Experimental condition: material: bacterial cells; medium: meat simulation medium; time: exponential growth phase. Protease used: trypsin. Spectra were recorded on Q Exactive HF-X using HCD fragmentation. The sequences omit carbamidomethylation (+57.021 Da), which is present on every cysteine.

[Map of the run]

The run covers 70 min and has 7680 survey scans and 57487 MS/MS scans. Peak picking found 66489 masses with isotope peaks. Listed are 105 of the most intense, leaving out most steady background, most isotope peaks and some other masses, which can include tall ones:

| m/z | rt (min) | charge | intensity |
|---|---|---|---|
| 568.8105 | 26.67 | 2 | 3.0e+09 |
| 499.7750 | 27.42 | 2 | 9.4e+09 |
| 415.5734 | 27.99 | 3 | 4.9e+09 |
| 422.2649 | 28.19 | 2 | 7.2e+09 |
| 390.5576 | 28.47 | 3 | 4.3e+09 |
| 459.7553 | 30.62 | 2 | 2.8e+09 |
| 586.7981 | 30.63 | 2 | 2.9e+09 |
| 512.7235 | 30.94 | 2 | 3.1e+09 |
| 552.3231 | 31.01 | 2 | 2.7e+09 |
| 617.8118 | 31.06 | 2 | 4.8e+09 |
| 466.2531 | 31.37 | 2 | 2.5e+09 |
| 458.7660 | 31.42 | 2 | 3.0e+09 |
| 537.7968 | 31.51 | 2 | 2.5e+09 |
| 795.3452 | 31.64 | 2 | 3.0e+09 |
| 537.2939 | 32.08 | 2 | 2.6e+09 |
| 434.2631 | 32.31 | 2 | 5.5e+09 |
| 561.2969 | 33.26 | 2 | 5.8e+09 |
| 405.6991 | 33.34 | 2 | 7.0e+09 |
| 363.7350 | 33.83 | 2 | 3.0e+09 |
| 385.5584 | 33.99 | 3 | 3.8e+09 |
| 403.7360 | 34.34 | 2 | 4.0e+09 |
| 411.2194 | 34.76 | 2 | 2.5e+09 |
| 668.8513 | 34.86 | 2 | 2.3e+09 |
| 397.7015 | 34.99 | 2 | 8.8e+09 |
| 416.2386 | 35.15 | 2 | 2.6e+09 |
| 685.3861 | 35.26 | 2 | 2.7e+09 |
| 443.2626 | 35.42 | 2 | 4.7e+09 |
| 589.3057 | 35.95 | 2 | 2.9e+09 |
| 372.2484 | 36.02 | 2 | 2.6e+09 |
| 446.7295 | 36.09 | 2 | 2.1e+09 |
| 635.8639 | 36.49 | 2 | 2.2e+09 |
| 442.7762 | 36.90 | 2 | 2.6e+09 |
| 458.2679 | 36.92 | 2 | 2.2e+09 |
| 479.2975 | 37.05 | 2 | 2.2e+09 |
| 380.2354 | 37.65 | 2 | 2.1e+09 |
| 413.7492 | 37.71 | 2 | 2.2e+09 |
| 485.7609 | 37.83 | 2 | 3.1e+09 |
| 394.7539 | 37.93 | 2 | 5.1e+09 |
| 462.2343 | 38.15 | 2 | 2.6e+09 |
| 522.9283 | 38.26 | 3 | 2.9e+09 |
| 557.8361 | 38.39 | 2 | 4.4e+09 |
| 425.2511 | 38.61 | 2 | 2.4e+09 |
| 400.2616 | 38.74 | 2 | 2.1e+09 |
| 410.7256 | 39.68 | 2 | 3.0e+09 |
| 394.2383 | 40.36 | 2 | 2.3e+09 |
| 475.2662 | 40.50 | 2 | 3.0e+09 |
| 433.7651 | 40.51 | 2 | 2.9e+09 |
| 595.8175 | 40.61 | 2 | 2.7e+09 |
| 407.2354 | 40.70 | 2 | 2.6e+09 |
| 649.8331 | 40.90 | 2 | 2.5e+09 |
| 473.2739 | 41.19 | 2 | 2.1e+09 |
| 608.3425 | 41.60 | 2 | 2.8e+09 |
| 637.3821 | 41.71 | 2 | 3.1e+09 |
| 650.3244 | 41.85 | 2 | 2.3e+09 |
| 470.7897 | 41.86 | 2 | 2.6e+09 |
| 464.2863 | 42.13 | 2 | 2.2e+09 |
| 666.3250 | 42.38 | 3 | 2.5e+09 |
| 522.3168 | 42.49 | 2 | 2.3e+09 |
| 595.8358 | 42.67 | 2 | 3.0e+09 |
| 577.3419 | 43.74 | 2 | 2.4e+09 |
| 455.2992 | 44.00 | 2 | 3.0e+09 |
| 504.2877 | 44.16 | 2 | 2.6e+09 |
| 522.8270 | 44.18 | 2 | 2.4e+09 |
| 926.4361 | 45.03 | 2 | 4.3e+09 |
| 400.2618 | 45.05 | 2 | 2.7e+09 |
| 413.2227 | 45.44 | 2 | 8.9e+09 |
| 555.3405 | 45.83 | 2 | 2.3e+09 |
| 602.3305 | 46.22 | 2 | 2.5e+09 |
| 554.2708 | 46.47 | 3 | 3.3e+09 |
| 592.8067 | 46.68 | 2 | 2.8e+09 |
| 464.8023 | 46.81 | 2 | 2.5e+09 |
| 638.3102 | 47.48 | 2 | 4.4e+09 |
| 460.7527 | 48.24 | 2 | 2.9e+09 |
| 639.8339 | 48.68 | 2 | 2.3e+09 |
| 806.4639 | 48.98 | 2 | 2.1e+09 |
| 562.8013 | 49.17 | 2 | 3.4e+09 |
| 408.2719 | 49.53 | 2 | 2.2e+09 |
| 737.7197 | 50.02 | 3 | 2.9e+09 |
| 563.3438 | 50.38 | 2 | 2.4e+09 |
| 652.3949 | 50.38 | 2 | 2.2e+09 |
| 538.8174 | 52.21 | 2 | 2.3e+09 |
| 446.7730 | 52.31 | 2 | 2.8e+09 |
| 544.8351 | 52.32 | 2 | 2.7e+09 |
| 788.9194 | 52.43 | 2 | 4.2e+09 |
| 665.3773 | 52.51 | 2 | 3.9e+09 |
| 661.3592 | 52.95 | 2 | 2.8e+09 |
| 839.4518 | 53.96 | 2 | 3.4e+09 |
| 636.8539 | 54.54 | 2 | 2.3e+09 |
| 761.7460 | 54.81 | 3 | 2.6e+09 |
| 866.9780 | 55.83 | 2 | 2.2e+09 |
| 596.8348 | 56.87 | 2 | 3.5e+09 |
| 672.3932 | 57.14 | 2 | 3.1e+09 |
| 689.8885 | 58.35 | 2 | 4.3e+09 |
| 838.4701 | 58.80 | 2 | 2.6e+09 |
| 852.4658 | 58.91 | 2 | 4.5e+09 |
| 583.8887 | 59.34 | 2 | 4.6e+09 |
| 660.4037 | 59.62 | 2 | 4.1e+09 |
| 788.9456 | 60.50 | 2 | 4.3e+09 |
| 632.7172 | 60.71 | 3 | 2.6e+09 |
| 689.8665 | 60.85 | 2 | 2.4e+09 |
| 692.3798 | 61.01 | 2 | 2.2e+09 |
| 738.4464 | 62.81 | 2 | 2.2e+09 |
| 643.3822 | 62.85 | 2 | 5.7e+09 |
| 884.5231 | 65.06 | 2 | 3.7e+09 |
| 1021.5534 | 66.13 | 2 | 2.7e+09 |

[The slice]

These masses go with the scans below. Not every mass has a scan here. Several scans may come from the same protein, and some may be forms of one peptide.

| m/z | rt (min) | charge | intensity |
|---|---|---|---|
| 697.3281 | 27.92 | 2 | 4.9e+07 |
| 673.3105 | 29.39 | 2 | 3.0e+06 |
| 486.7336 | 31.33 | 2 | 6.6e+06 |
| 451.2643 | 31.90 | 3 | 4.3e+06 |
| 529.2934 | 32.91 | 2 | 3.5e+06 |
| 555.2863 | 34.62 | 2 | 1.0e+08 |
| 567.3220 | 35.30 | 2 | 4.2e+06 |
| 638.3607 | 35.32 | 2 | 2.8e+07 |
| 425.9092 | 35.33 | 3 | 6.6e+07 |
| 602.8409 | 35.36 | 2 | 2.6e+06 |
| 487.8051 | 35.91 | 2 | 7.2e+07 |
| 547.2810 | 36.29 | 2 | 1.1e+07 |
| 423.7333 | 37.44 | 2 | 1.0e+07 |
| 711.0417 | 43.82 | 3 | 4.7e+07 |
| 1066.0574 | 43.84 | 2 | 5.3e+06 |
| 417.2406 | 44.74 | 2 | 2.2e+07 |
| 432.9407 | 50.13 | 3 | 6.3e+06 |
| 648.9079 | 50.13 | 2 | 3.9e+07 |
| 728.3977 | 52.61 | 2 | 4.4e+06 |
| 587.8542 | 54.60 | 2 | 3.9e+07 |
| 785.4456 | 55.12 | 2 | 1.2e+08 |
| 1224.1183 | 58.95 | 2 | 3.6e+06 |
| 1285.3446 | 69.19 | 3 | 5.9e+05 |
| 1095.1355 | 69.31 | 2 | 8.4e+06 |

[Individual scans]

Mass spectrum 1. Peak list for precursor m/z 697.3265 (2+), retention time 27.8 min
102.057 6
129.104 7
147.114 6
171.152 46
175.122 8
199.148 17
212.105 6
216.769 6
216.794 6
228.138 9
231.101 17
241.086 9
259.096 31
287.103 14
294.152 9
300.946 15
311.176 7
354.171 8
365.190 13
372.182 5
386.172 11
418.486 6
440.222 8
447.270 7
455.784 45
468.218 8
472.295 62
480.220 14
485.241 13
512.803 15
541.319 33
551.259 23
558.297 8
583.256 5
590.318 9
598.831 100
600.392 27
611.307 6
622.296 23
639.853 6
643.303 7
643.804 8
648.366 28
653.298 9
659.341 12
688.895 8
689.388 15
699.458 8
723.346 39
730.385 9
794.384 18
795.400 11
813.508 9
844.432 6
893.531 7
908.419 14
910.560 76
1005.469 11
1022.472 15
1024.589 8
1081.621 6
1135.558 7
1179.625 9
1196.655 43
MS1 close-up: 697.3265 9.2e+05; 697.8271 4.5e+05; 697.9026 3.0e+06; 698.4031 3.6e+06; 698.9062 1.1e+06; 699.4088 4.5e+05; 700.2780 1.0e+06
Best match: EELNNATAADAM(ox)K [0.99]
Source protein: Valine--tRNA ligase (valS, A0A291C1F8)
Peak assignments: y1 (147.114); y2 (294.152); y3 (365.190); y4 (480.220); y5 (551.259); y6 (622.296); y7 (723.346); y8 (794.384); y9 (908.419); y10 (1022.472); y11 (1135.558); b2 (259.096); b3 (372.182); y1-H2O (129.104); y6-CH4SO (558.297); y7-CH4SO (659.341); y8-CH4SO (730.385); y9-CH4SO (844.432); b2-H2O (241.086); b3-H2O (354.171); b4-H2O (468.218); b6-H2O (653.298); a1 (102.057); a2 (231.101)

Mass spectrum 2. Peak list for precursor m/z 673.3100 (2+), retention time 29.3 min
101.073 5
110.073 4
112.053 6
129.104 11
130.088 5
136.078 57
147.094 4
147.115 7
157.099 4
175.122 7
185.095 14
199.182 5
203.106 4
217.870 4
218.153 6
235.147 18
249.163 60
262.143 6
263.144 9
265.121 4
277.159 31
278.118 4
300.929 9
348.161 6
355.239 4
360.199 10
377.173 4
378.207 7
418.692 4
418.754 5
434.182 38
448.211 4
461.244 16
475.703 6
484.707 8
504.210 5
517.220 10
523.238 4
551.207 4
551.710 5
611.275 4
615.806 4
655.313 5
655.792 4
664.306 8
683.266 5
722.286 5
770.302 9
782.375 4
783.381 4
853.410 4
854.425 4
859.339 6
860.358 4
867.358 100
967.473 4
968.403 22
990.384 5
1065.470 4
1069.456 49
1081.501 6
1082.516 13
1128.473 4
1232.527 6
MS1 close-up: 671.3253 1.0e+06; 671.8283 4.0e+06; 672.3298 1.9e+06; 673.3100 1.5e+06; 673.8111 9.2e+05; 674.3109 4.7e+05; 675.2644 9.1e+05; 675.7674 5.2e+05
Best match: IYTTPSCTSCR [0.99]
Source protein: Regulatory protein Spx (Redox-active center Transcription regulation) (spxA, A0A1D2KDF5)
Peak assignments: y1 (175.122); y4 (523.238); y5 (683.266); y6 (770.302); y7 (867.358); y7²⁺ (434.182); y8 (968.403); y8²⁺ (484.707); y9 (1069.456); y10 (1232.527); b2 (277.159); b3 (378.207); y8-H2O²⁺ (475.703); b3-H2O (360.199); b4-H2O (461.244); a2 (249.163); precursor-H2O²⁺ (664.306); PS-CO internal (157.099); PS internal (185.095); TT internal (203.106); YT internal (265.121); Y immonium (136.078)

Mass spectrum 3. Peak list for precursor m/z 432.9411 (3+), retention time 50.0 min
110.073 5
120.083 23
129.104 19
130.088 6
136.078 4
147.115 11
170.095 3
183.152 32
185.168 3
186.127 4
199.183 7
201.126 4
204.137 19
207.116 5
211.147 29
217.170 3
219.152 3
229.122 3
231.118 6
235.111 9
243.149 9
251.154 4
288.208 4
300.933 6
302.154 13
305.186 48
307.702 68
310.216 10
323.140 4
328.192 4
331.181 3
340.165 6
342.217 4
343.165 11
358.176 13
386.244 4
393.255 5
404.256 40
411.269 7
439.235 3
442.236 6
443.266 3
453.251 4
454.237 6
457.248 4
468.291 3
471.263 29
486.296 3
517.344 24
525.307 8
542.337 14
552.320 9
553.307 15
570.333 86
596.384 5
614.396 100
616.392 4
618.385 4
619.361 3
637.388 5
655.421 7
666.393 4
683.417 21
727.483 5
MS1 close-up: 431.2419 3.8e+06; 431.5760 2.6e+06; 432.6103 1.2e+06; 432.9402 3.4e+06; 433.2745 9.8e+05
Best match: KNDLVLPLVTGK [0.99]
Source protein: Adenine deaminase (adeC, A0A2X0QK77)
Peak assignments: y1 (147.115); y2 (204.137); y3 (305.186); y4 (404.256); y5 (517.344); y6 (614.396); y6²⁺ (307.702); y7 (727.483); b2 (243.149); b3 (358.176); b4 (471.263); b5 (570.333); b6 (683.417); y1-H2O (129.104); y1-NH3 (130.088); y2-H2O (186.127); y4-H2O (386.244); y6-H2O (596.384); b3-H2O (340.165); b4-H2O (453.251); b4-NH3 (454.237); b5-H2O (552.320); b5-NH3 (553.307); b6-NH3 (666.393); a4 (443.266); a5 (542.337); a6 (655.421); LP-CO internal (183.152); VT internal (201.126); LP internal (211.147); DL internal (229.122); VLP internal (310.216); DLV internal (328.192); NDL internal (343.165); PLVT internal (411.269); NDLV internal (442.236); PLVTG internal (468.291)

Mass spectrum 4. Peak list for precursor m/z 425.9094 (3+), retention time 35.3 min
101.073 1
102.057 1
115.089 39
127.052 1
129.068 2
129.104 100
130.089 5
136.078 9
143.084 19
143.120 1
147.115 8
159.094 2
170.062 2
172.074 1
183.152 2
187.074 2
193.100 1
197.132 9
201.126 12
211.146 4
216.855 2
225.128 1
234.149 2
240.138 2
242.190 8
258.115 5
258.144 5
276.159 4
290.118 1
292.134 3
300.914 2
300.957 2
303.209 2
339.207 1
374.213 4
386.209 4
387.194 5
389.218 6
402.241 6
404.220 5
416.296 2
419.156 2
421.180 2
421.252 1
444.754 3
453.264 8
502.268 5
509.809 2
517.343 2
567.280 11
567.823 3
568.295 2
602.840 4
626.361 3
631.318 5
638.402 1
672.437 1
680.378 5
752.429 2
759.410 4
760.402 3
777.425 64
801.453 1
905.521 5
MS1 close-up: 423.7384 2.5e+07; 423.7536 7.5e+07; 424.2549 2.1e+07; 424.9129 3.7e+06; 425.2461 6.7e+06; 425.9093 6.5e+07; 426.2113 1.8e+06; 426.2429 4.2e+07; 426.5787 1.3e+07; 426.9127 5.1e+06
Best match: AADLKPLYQEK [0.99]
Source protein: Adenine deaminase (adeC, A0A2X0QK77)
Peak assignments: y1 (147.115); y2 (276.159); y3 (404.220); y4 (567.280); y5 (680.378); y6 (777.425); y6²⁺ (389.218); y7 (905.521); y7²⁺ (453.264); y8²⁺ (509.809); y10²⁺ (602.840); b2 (143.084); b3 (258.115); y1-H2O (129.104); y1-NH3 (130.089); y3-H2O (386.209); y3-NH3 (387.194); y6-H2O (759.410); y6-NH3 (760.402); y7-NH3²⁺ (444.754); a2 (115.089); PL-CO internal (183.152); AD internal (187.074); PL internal (211.146); LK internal (242.190); YQ internal (292.134); PLY internal (374.213); YQE internal (421.180); PLYQE internal (631.318); Q immonium (101.073); E immonium (102.057); Y immonium (136.078)

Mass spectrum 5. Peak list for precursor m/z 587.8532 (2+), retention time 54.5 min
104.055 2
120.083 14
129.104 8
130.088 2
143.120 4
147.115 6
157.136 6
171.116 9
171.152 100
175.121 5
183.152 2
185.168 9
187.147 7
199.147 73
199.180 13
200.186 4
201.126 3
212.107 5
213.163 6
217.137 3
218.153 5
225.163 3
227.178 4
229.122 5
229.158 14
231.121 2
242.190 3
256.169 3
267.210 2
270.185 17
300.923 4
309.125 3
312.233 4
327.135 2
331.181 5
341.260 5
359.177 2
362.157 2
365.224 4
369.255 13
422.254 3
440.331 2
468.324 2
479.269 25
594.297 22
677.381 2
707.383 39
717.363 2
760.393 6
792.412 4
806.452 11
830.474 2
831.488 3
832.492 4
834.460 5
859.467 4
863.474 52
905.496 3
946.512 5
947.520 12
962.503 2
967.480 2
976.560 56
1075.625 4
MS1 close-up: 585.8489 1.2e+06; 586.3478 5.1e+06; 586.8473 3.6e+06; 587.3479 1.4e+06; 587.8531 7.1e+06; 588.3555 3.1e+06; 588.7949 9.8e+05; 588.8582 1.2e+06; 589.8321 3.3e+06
Best match: VVLGVLDGGFAK [0.99]
Source protein: K-turn RNA binding protein (rulQ, A0A1D2KQW7)
Peak assignments: y1 (147.115); y2 (218.153); y3 (365.224); y5 (479.269); y6 (594.297); y7 (707.383); y8 (806.452); y9 (863.474); y10 (976.560); y11 (1075.625); b2 (199.147); b3 (312.233); b4 (369.255); b5 (468.324); y1-H2O (129.104); y1-NH3 (130.088); y2-NH3 (201.126); a2 (171.152); a4 (341.260); a5 (440.331); VL-CO internal (185.168); VL internal (213.163); LD internal (229.122); F immonium (120.083)
Probable second peptide in the scan: GLVLDQAVFGR, charge 2, m/z 587.84; its peaks: b2 (171.116); y1 (175.121); b3 (270.185); y6 (677.381); y7 (792.412); y8 (905.496)

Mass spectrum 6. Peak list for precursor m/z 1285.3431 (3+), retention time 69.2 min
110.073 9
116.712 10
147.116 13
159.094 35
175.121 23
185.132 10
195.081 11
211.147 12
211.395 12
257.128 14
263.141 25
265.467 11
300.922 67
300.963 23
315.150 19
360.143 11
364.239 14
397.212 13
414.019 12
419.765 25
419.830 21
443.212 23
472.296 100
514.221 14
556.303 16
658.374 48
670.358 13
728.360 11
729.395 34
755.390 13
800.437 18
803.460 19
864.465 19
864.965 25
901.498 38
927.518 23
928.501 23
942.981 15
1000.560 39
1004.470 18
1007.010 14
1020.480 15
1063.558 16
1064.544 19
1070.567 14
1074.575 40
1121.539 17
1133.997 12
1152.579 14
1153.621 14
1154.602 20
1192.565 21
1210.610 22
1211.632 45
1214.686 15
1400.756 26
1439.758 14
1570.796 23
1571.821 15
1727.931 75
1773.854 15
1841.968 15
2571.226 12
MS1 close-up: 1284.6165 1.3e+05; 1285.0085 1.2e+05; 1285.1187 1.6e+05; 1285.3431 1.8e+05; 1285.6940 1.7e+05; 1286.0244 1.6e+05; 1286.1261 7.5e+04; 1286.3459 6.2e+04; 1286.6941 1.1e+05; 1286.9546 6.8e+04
Best match: LLHPFM(ox)PFVTEEIWQQLPTEGETIVTAAWPTVR via the M+1 peak [0.85]; something unlisted [0.15]
Source protein: Valine--tRNA ligase (valS, A0A291C1F8)
Peak assignments: y1 (175.121); y4 (472.296); y5 (658.374); y6 (729.395); y7 (800.437); y8 (901.498); y9 (1000.560); y11 (1214.686); y13 (1400.756); y16 (1727.931); y16²⁺ (864.465); b3 (364.239); b6 (755.390); b13 (1570.796); b15²⁺ (942.981); b16²⁺ (1007.010); b17²⁺ (1063.558); b19-H2O²⁺ (1153.621); LP internal (211.147); QQ internal (257.128); WQ internal (315.150); TEE internal (360.143); PTEGE internal (514.221); H immonium (110.073); W immonium (159.094); y16²⁺ M+1 (864.965)

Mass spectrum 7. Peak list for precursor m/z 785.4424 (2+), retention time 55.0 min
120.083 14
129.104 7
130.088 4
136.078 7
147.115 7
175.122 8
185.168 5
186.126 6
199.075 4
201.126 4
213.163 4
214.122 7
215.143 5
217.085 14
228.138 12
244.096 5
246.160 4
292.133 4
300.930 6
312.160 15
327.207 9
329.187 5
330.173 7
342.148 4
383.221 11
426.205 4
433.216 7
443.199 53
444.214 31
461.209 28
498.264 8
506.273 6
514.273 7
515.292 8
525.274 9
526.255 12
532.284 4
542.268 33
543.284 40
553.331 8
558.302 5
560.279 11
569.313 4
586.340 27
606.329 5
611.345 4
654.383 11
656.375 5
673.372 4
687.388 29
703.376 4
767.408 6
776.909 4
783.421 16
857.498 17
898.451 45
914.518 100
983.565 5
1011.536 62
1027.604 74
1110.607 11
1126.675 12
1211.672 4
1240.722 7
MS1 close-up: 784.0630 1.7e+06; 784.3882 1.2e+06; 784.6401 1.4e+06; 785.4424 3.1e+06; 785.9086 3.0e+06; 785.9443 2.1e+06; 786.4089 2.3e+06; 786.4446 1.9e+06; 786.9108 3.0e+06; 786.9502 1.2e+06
Best match: DTLNVIGAVTPLNSR [0.99]
Source protein: Adenine deaminase (adeC, A0A2X0QK77)
Peak assignments: y1 (175.122); y5 (586.340); y6 (687.388); y8 (857.498); y9 (914.518); y10 (1027.604); y11 (1126.675); y12 (1240.722); b2 (217.085); b3 (330.173); b4 (444.214); b5 (543.284); b6 (656.375); y5-NH3 (569.313); b2-H2O (199.075); b3-H2O (312.160); b4-H2O (426.205); b5-H2O (525.274); b5-NH3 (526.255); b8-NH3 (767.408); a5 (515.292); VI-CO internal (185.168); NV-CO internal (186.126); VT internal (201.126); VI internal (213.163); NV internal (214.122); TL internal (215.143); LN internal (228.138); LNV internal (327.207); TLN internal (329.187)

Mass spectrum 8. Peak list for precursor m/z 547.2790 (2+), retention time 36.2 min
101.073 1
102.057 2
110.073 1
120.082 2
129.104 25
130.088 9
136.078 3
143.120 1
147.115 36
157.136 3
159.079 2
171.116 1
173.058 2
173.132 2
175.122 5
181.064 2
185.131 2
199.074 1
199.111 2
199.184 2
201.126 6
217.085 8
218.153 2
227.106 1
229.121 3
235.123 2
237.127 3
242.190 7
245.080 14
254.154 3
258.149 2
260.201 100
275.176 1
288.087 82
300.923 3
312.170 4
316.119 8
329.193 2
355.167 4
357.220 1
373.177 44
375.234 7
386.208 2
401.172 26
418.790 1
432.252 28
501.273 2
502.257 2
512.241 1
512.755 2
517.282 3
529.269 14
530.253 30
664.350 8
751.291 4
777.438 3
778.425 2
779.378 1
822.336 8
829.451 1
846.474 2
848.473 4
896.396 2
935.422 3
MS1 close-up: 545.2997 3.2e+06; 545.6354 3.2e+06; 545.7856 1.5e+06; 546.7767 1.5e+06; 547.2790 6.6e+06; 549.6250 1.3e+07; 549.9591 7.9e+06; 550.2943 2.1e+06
Best match: DEALFNQQK via the M+1 peak [0.99]
Source protein: Adenine deaminase (adeC, A0A2X0QK77)
Peak assignments: y1 (147.115); y2 (275.176); y4 (517.282); y5 (664.350); y6 (777.438); y7 (848.473); b2 (245.080); b3 (316.119); y1-H2O (129.104); y1-NH3 (130.088); y2-NH3 (258.149); y3-NH3 (386.208); a2 (217.085); Q immonium (101.073); E immonium (102.057); F immonium (120.082)

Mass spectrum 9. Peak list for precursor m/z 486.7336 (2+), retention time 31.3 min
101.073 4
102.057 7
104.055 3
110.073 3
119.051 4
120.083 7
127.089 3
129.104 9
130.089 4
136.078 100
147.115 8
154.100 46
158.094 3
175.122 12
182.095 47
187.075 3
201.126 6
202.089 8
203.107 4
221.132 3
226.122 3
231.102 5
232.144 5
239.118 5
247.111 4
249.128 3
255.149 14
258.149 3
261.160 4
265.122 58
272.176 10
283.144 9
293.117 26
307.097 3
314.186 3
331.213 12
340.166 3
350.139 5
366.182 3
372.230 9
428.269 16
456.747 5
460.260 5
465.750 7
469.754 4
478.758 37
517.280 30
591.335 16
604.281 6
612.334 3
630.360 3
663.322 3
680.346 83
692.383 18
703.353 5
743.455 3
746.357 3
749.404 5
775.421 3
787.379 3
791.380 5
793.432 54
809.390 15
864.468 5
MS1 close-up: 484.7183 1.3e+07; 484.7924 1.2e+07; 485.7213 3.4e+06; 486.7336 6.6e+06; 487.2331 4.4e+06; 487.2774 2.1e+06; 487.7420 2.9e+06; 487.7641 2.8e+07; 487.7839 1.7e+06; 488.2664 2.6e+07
Best match: YEYGEVGR [0.99]
Source protein: Valine--tRNA ligase (valS, A0A291C1F8)
Peak assignments: y1 (175.122); y2 (232.144); y3 (331.213); y4 (460.260); y5 (517.280); y6 (680.346); y7 (809.390); b2 (293.117); y1-NH3 (158.094); y3-NH3 (314.186); y6-NH3 (663.322); y7-H2O (791.380); a2 (265.122); GE internal (187.075); EYG internal (350.139); E immonium (102.057); Y immonium (136.078)

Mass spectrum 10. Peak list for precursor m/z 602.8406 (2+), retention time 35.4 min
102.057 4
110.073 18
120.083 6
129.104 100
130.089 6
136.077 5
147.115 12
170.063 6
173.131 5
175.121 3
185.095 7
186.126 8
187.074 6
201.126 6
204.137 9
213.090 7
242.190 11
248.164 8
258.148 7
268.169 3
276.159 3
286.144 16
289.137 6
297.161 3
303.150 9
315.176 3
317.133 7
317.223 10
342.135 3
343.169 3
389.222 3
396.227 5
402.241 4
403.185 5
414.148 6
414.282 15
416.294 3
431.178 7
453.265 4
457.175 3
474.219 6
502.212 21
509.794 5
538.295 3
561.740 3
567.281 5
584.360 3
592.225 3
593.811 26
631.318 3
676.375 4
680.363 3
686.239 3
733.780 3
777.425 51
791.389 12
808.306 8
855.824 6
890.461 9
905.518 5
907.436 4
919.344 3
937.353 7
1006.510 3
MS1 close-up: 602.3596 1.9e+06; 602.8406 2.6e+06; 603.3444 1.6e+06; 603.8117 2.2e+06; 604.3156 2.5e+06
Relative to scan 4, the neutral mass is about 71.04 Da lighter. The two peak together, so the shorter may have broken off the longer in the ion source. Recurring here: scan 4's y1, y2, y4, y5, y6, y7 and y7²⁺. Moved by the same mass: that scan's b3 to 187.074 (b2 here).
Best match: ADLKPLYQEK [0.99]
Source protein: Adenine deaminase (adeC, A0A2X0QK77)
Peak assignments: y1 (147.115); y2 (276.159); y4 (567.281); y5 (680.363); y6 (777.425); y7 (905.518); y7²⁺ (453.265); b2 (187.074); y1-H2O (129.104); y1-NH3 (130.089); y2-H2O (258.148); PLYQE internal (631.318); E immonium (102.057); Y immonium (136.077)

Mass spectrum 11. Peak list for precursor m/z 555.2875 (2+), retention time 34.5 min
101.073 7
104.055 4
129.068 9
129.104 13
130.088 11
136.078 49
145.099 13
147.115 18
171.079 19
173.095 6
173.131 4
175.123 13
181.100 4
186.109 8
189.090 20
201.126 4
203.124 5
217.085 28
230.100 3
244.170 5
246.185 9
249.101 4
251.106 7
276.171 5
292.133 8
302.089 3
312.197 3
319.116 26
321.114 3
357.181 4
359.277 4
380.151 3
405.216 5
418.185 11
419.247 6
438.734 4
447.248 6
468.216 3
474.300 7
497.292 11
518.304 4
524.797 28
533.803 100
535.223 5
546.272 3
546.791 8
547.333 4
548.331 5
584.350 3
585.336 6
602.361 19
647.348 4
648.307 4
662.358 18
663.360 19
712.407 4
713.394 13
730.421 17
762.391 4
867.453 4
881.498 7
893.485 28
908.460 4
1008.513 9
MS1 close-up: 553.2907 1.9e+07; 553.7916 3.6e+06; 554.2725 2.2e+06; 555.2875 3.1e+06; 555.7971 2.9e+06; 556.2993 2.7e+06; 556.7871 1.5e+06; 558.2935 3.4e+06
Best match: TDYQQDIVK [0.99]
Source protein: Adenine deaminase (adeC, A0A2X0QK77)
Peak assignments: y1 (147.115); y2 (246.185); y4 (474.300); y5 (602.361); y6 (730.421); y7 (893.485); y7²⁺ (447.248); y8 (1008.513); b2 (217.085); b3 (380.151); y1-H2O (129.104); y1-NH3 (130.088); y5-H2O (584.350); y5-NH3 (585.336); y6-H2O (712.407); y6-NH3 (713.394); y7-NH3²⁺ (438.734); a2 (189.090); QDI internal (357.181); DYQQ internal (535.223); Q immonium (101.073); Y immonium (136.078)

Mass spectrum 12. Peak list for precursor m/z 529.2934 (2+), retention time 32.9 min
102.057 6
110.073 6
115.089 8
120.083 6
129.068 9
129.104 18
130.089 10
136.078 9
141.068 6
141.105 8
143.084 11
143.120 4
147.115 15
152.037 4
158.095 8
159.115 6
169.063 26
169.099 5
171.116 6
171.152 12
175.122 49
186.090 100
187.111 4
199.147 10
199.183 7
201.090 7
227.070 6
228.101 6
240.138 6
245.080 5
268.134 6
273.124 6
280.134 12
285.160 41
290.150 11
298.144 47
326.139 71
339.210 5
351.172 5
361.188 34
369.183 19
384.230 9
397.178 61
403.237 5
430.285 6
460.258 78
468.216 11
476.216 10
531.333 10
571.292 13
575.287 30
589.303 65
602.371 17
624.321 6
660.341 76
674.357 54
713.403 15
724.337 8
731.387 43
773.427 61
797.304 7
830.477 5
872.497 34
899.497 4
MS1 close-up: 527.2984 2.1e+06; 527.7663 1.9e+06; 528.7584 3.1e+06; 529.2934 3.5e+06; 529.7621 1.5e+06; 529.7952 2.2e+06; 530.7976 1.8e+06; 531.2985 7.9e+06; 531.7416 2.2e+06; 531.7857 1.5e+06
Best match: GQVVVVDGER [0.99]
Source protein: Adenine deaminase (adeC, A0A2X0QK77)
Peak assignments: y1 (175.122); y3 (361.188); y4 (476.216); y5 (575.287); y6 (674.357); y7 (773.427); y8 (872.497); b2 (186.090); b3 (285.160); b4 (384.230); b2-NH3 (169.063); b3-NH3 (268.134); a2 (158.095); E immonium (102.057)

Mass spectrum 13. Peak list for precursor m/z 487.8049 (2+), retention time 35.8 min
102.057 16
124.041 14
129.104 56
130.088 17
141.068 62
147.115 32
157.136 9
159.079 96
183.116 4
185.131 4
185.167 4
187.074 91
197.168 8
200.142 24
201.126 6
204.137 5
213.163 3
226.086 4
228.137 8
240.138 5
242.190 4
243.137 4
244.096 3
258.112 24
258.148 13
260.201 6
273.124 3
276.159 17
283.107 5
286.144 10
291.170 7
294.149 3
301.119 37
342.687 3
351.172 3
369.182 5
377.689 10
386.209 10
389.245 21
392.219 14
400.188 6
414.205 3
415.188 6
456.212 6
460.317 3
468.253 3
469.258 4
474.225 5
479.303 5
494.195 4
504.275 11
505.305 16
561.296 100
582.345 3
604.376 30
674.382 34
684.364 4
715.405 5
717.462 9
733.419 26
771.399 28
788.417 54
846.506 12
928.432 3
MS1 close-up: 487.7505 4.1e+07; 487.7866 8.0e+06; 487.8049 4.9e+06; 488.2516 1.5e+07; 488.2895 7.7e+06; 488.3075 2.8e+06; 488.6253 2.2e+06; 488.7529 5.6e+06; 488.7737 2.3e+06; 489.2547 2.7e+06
Best match: KISADSIIK [0.80]; KEIKSLEK [0.05]; something unlisted [0.15]
The evidence is split between these peptides.
Source protein: Adenine deaminase (adeC, A0A2X0QK77), if the peptide is right
Peak assignments for the first candidate: y1 (147.115); y2 (260.201); y4 (460.317); y7 (733.419); y8 (846.506); b2 (242.190); b5²⁺ (258.148); b7 (715.405); y1-H2O (129.104); y1-NH3 (130.088)
Probable second peptide in the scan: GEAIVITSGK, charge 2, m/z 487.79; its peaks: b2 (187.074); y2 (204.137); b3 (258.112); y3 (291.170); y4 (392.219); y5 (505.305); y6 (604.376); y7 (717.462)

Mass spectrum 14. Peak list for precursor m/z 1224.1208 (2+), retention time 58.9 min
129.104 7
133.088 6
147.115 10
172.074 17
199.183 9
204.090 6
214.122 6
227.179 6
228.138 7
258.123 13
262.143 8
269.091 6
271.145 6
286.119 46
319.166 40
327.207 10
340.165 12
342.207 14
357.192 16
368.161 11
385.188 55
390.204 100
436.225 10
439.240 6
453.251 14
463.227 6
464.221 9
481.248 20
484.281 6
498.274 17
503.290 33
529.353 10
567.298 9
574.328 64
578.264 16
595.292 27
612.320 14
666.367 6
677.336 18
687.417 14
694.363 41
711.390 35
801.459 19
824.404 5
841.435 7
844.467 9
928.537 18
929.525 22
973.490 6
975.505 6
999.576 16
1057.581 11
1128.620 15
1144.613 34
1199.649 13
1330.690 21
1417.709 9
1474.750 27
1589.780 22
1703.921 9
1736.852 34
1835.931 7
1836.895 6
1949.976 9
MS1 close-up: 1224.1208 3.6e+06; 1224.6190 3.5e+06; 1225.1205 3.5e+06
Best match: NGNVLNVFDGSWSQQNIAIAGDK [0.99]
Source protein: Adenine deaminase (adeC, A0A2X0QK77)
Peak assignments: y1 (147.115); y2 (262.143); y3 (319.166); y4 (390.204); y5 (503.290); y6 (574.328); y7 (687.417); y8 (801.459); y9 (929.525); y10 (1057.581); y11 (1144.613); y12 (1330.690); y14 (1474.750); y15 (1589.780); y16 (1736.852); y17 (1835.931); y18 (1949.976); b2 (172.074); b3 (286.119); b4 (385.188); b5 (498.274); b6 (612.320); b7 (711.390); b9 (973.490); y1-H2O (129.104); b3-NH3 (269.091); b4-NH3 (368.161); b5-NH3 (481.248); b6-NH3 (595.292); b7-NH3 (694.363); b8-NH3 (841.435); a3 (258.123); a4 (357.192); NV internal (214.122); LN internal (228.138); GNV internal (271.145); NVL internal (327.207)

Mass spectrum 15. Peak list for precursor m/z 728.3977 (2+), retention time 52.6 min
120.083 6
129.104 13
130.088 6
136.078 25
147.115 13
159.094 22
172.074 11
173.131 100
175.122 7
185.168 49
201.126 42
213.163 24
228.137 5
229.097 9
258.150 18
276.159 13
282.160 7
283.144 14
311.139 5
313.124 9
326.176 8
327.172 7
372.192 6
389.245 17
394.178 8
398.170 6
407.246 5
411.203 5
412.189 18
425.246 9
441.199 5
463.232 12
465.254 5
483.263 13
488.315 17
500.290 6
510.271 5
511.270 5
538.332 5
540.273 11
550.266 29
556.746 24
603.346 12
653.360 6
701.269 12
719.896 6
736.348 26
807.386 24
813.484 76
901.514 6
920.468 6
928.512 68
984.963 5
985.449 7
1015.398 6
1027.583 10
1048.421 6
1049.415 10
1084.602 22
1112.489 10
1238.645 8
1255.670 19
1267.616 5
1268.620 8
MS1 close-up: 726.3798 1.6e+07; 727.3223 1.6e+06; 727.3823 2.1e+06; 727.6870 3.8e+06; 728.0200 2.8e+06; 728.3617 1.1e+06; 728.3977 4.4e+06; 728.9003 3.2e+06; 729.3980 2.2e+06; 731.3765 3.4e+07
Best match: SLGNGVDPIDVIEK [0.99]
Source protein: Valine--tRNA ligase (valS, A0A291C1F8)
Peak assignments: y1 (147.115); y2 (276.159); y3 (389.245); y4 (488.315); y5 (603.346); y7 (813.484); y7²⁺ (407.246); y8 (928.512); y9 (1027.583); y10 (1084.602); y12 (1255.670); b2 (201.126); b3 (258.150); b4 (372.192); y1-H2O (129.104); y1-NH3 (130.088); y12-NH3 (1238.645); b5-H2O (411.203); b5-NH3 (412.189); b6-H2O (510.271); a2 (173.131); GN internal (172.074); VI-CO internal (185.168); VI internal (213.163); GNG internal (229.097); DPI internal (326.176); VDPI internal (425.246); PIDVI internal (538.332)

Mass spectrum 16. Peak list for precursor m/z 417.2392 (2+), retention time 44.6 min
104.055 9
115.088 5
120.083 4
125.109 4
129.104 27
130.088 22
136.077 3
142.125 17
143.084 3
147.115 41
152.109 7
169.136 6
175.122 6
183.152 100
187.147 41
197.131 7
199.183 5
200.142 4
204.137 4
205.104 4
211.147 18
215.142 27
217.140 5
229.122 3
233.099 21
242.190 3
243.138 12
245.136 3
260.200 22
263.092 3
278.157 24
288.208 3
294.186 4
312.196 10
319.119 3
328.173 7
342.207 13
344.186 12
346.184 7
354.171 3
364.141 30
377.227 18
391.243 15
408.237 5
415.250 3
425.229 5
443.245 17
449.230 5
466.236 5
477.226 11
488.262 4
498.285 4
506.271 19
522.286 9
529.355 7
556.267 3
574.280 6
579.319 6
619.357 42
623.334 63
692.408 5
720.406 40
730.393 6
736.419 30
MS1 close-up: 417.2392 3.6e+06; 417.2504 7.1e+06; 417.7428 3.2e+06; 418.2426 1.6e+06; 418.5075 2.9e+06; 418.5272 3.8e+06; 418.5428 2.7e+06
Best match: PITMMIK [0.99]
Source protein: Valine--tRNA ligase (valS, A0A291C1F8)
Peak assignments: y1 (147.115); y2 (260.200); y3 (391.243); y4 (522.286); y5 (623.334); y6 (736.419); b2 (211.147); b3 (312.196); b5 (574.280); y1-H2O (129.104); y1-NH3 (130.088); y2-H2O (242.190); b3-H2O (294.186); b4-H2O (425.229); b5-H2O (556.267); a2 (183.152); precursor-H2O²⁺ (408.237); IT-CO internal (187.147); IT-H2O internal (197.131); TM-CO internal (205.104); IT internal (215.142); MI-CO internal (217.140); TM internal (233.099); MI internal (245.136); MM internal (263.092); ITM-H2O internal (328.173); ITM internal (346.184); TMM internal (364.141); ITMM internal (477.226); M immonium (104.055)

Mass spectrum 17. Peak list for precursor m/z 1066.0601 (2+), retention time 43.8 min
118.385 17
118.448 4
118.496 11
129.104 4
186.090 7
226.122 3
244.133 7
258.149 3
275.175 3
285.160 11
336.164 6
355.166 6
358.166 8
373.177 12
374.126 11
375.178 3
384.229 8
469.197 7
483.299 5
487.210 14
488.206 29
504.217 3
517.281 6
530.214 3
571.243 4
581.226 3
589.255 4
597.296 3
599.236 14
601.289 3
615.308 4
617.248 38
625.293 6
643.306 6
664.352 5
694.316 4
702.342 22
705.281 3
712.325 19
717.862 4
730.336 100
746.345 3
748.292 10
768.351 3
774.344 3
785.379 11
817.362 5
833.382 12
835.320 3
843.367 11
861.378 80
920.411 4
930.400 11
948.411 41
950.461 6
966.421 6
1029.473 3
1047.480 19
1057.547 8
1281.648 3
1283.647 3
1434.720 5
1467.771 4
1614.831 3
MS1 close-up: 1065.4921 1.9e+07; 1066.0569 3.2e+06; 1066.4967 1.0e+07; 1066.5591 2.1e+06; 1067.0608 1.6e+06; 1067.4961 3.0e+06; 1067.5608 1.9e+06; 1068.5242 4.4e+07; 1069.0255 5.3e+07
Against scan 12, the neutral mass is about 1073.53 Da heavier. Recurring here: scan 12's b2, b3 and b4. Moved by the same mass: scan 12's y3 to 1434.720 (y12 here).
Best match: GQVVVVDGERDEALFNQQK [0.90]
Source protein: Adenine deaminase (adeC, A0A2X0QK77)
Peak assignments: y2 (275.175); y4 (517.281); y5 (664.352); y12 (1434.720); y12²⁺ (717.862); b2 (186.090); b3 (285.160); b4 (384.229); b5 (483.299); b12 (1283.647); b14 (1467.771); b15 (1614.831); y1-H2O (129.104); y2-NH3 (258.149); precursor-NH3²⁺ (1057.547)

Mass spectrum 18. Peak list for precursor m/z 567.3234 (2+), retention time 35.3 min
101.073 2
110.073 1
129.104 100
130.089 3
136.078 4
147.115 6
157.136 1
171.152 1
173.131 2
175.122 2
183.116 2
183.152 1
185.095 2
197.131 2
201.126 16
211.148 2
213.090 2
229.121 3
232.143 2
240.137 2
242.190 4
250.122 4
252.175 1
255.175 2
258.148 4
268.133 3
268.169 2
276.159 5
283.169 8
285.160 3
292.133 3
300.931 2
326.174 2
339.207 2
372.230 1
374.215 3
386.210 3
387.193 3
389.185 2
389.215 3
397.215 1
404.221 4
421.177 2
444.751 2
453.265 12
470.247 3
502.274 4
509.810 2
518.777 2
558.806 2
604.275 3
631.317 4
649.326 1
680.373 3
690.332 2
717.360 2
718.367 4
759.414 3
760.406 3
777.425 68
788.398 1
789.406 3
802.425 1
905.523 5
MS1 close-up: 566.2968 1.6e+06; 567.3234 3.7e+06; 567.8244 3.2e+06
Relative to scan 10, the neutral mass is about 71.03 Da lighter. The peaks in common include that scan's y1, y2, y5, y6, y7 and y7²⁺.
Best match: DLKPLYQEK [0.99]
Source protein: Adenine deaminase (adeC, A0A2X0QK77)
Peak assignments: y1 (147.115); y2 (276.159); y3 (404.221); y5 (680.373); y6 (777.425); y6²⁺ (389.215); y7 (905.523); y7²⁺ (453.265); y8²⁺ (509.810); b2 (229.121); y1-H2O (129.104); y1-NH3 (130.089); y2-H2O (258.148); y3-H2O (386.210); y3-NH3 (387.193); y6-H2O (759.414); y6-NH3 (760.406); y7-NH3²⁺ (444.751); b3-H2O (339.207); a2 (201.126); precursor-NH3²⁺ (558.806); PL-CO internal (183.152); PL internal (211.148); LK internal (242.190); YQ internal (292.133); PLY internal (374.215); YQE internal (421.177); PLYQ internal (502.274); PLYQE internal (631.317); Q immonium (101.073); Y immonium (136.078)

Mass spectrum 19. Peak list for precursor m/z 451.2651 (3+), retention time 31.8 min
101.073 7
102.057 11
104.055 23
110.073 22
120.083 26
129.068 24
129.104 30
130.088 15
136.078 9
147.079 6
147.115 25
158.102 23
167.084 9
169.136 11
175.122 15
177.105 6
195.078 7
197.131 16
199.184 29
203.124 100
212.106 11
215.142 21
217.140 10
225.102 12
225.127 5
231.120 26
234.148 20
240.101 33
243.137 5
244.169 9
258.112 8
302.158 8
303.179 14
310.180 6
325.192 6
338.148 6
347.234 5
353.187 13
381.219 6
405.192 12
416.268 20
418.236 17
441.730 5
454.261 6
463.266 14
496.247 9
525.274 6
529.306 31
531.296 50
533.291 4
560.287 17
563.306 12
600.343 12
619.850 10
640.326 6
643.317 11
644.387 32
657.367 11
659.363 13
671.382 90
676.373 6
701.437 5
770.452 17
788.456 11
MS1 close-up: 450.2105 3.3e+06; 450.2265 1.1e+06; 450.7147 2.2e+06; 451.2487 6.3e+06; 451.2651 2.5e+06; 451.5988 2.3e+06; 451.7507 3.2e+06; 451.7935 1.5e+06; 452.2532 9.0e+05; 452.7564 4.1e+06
Best match: IIAEHSASPVISK [0.99]
Source protein: MacB-like periplasmic core domain-containing protein (BTBSAS_250011, A0A2X0QJ38)
Peak assignments: y1 (147.115); y2 (234.148); y3 (347.234); y8 (788.456); y9²⁺ (463.266); y11²⁺ (563.306); y12²⁺ (619.850); y1-H2O (129.104); y1-NH3 (130.088); y4-NH3²⁺ (215.142); y8-H2O (770.452); y9-H2O²⁺ (454.261); a2 (199.184); E immonium (102.057); H immonium (110.073)

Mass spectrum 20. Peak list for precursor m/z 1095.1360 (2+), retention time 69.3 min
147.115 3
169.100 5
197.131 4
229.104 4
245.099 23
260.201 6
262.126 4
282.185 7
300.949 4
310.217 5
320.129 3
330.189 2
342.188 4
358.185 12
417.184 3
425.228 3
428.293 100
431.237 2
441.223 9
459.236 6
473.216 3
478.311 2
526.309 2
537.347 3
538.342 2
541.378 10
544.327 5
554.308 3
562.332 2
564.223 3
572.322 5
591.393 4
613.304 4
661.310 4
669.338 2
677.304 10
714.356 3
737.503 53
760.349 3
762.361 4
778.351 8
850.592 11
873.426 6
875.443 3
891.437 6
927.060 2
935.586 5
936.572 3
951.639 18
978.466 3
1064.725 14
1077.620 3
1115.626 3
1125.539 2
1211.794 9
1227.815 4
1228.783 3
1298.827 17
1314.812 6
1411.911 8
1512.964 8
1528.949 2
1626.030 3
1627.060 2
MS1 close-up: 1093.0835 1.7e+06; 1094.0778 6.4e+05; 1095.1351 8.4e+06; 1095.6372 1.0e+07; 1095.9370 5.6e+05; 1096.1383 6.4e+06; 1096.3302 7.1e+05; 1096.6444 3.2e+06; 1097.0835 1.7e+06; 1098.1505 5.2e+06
Best match: GFDPM(ox)LTLSFLTLPVIPALK [0.99]
Source protein: Adenine deaminase (adeC, A0A2X0QK77)
Peak assignments: y1 (147.115); y2 (260.201); y4 (428.293); y5 (541.378); y7 (737.503); y8 (850.592); y9 (951.639); y10 (1064.725); y11 (1211.794); y12 (1298.827); y13 (1411.911); y14 (1512.964); b3 (320.129); b4 (417.184); b5 (564.223); b6 (677.304); b7 (778.351); b8 (891.437); b9 (978.466); b10 (1125.539); y17-NH3²⁺ (927.060); b6-CH4SO (613.304); b7-CH4SO (714.356); b7-H2O (760.349); b8-H2O (873.426); PA internal (169.100); PV internal (197.131); PM(ox) internal (245.099); IPA internal (282.185); LPV internal (310.217); PM(ox)L internal (358.185); PM(ox)LT internal (459.236); DPM(ox)L internal (473.216); PVIPA internal (478.311); PM(ox)LTL internal (572.322); PVIPAL internal (591.393)

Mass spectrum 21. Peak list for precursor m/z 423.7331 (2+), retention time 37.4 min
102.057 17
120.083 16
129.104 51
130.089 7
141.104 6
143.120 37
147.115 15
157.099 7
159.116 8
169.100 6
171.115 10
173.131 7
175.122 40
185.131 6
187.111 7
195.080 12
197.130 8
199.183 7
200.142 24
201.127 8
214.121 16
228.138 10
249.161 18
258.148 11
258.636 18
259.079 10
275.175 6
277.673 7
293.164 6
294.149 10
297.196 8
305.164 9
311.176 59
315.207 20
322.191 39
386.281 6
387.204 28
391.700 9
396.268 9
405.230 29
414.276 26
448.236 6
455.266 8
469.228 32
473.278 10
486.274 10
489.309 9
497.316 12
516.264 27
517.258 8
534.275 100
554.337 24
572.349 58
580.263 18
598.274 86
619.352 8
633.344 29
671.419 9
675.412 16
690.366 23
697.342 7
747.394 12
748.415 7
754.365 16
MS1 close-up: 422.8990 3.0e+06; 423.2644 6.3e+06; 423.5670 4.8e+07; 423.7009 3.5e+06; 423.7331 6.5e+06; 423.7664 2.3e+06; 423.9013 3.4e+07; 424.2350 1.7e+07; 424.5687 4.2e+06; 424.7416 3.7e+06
Best match: VNFVPDR [0.90]
Source protein: Valine--tRNA ligase (valS, A0A291C1F8)
Peak assignments: y1 (175.122); y3 (387.204); y4 (486.274); y5 (633.344); y6 (747.394); b2 (214.121); F immonium (120.083)
Probable second peptide in the scan: KSVVTGVEM(ox)FR, charge 3, m/z 423.57; its peaks: b3 (315.207); y2 (322.191); b4 (414.276); y3 (469.228); b6 (572.349); y4 (598.274); b7 (671.419); y5 (697.342); y6 (754.365)

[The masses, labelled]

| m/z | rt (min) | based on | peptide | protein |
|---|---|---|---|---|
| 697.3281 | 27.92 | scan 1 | EELNNATAADAM(ox)K | valS |
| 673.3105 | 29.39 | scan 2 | IYTTPSCTSCR | spxA |
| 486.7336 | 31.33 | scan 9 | YEYGEVGR | valS |
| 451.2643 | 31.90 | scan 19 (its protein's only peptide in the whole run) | IIAEHSASPVISK | MacB-like periplasmic core domain-containing protein (A0A2X0QJ38) (rests on one peptide) |
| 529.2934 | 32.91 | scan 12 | GQVVVVDGER | adeC |
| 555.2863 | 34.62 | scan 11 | TDYQQDIVK | adeC |
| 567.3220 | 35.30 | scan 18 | DLKPLYQEK | adeC |
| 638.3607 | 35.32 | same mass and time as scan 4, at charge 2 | AADLKPLYQEK | adeC |
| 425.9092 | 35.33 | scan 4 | AADLKPLYQEK | adeC |
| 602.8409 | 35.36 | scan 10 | ADLKPLYQEK | adeC |
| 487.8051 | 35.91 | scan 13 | KISADSIIK (uncertain) | adeC, if the peptide is right |
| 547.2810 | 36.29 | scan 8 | DEALFNQQK via the M+1 peak | adeC |
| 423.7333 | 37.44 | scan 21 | VNFVPDR | valS |
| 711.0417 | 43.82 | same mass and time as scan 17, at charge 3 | GQVVVVDGERDEALFNQQK | adeC |
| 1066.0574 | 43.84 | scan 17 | GQVVVVDGERDEALFNQQK | adeC |
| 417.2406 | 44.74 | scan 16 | PITMMIK | valS |
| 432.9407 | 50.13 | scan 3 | KNDLVLPLVTGK | adeC |
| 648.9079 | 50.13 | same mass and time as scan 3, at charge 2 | KNDLVLPLVTGK | adeC |
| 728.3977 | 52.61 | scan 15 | SLGNGVDPIDVIEK | valS |
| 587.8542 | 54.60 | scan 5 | VVLGVLDGGFAK | rulQ |
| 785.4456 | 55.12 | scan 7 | DTLNVIGAVTPLNSR | adeC |
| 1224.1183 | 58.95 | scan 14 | NGNVLNVFDGSWSQQNIAIAGDK | adeC |
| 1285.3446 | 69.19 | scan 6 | LLHPFM(ox)PFVTEEIWQQLPTEGETIVTAAWPTVR via the M+1 peak | valS |
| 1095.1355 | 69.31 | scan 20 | GFDPM(ox)LTLSFLTLPVIPALK | adeC |

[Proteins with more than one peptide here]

- Scans 1, 6, 9, 15, 16 and 21: 6 peptides of Valine--tRNA ligase (valS, A0A291C1F8). These scans cover residues 385-391, 527-540, 627-634, 681-726 and 749-755 of its 879 residues.
- Scans 3, 4, 7, 8, 10, 11, 12, 14, 17, 18 and 20: 11 peptides of Adenine deaminase (adeC, A0A2X0QK77). These scans cover residues 27-49, 155-165, 252-266, 349-367, 381-392, 421-429 and 540-559 of its 580 residues. Scan 13 may belong here too.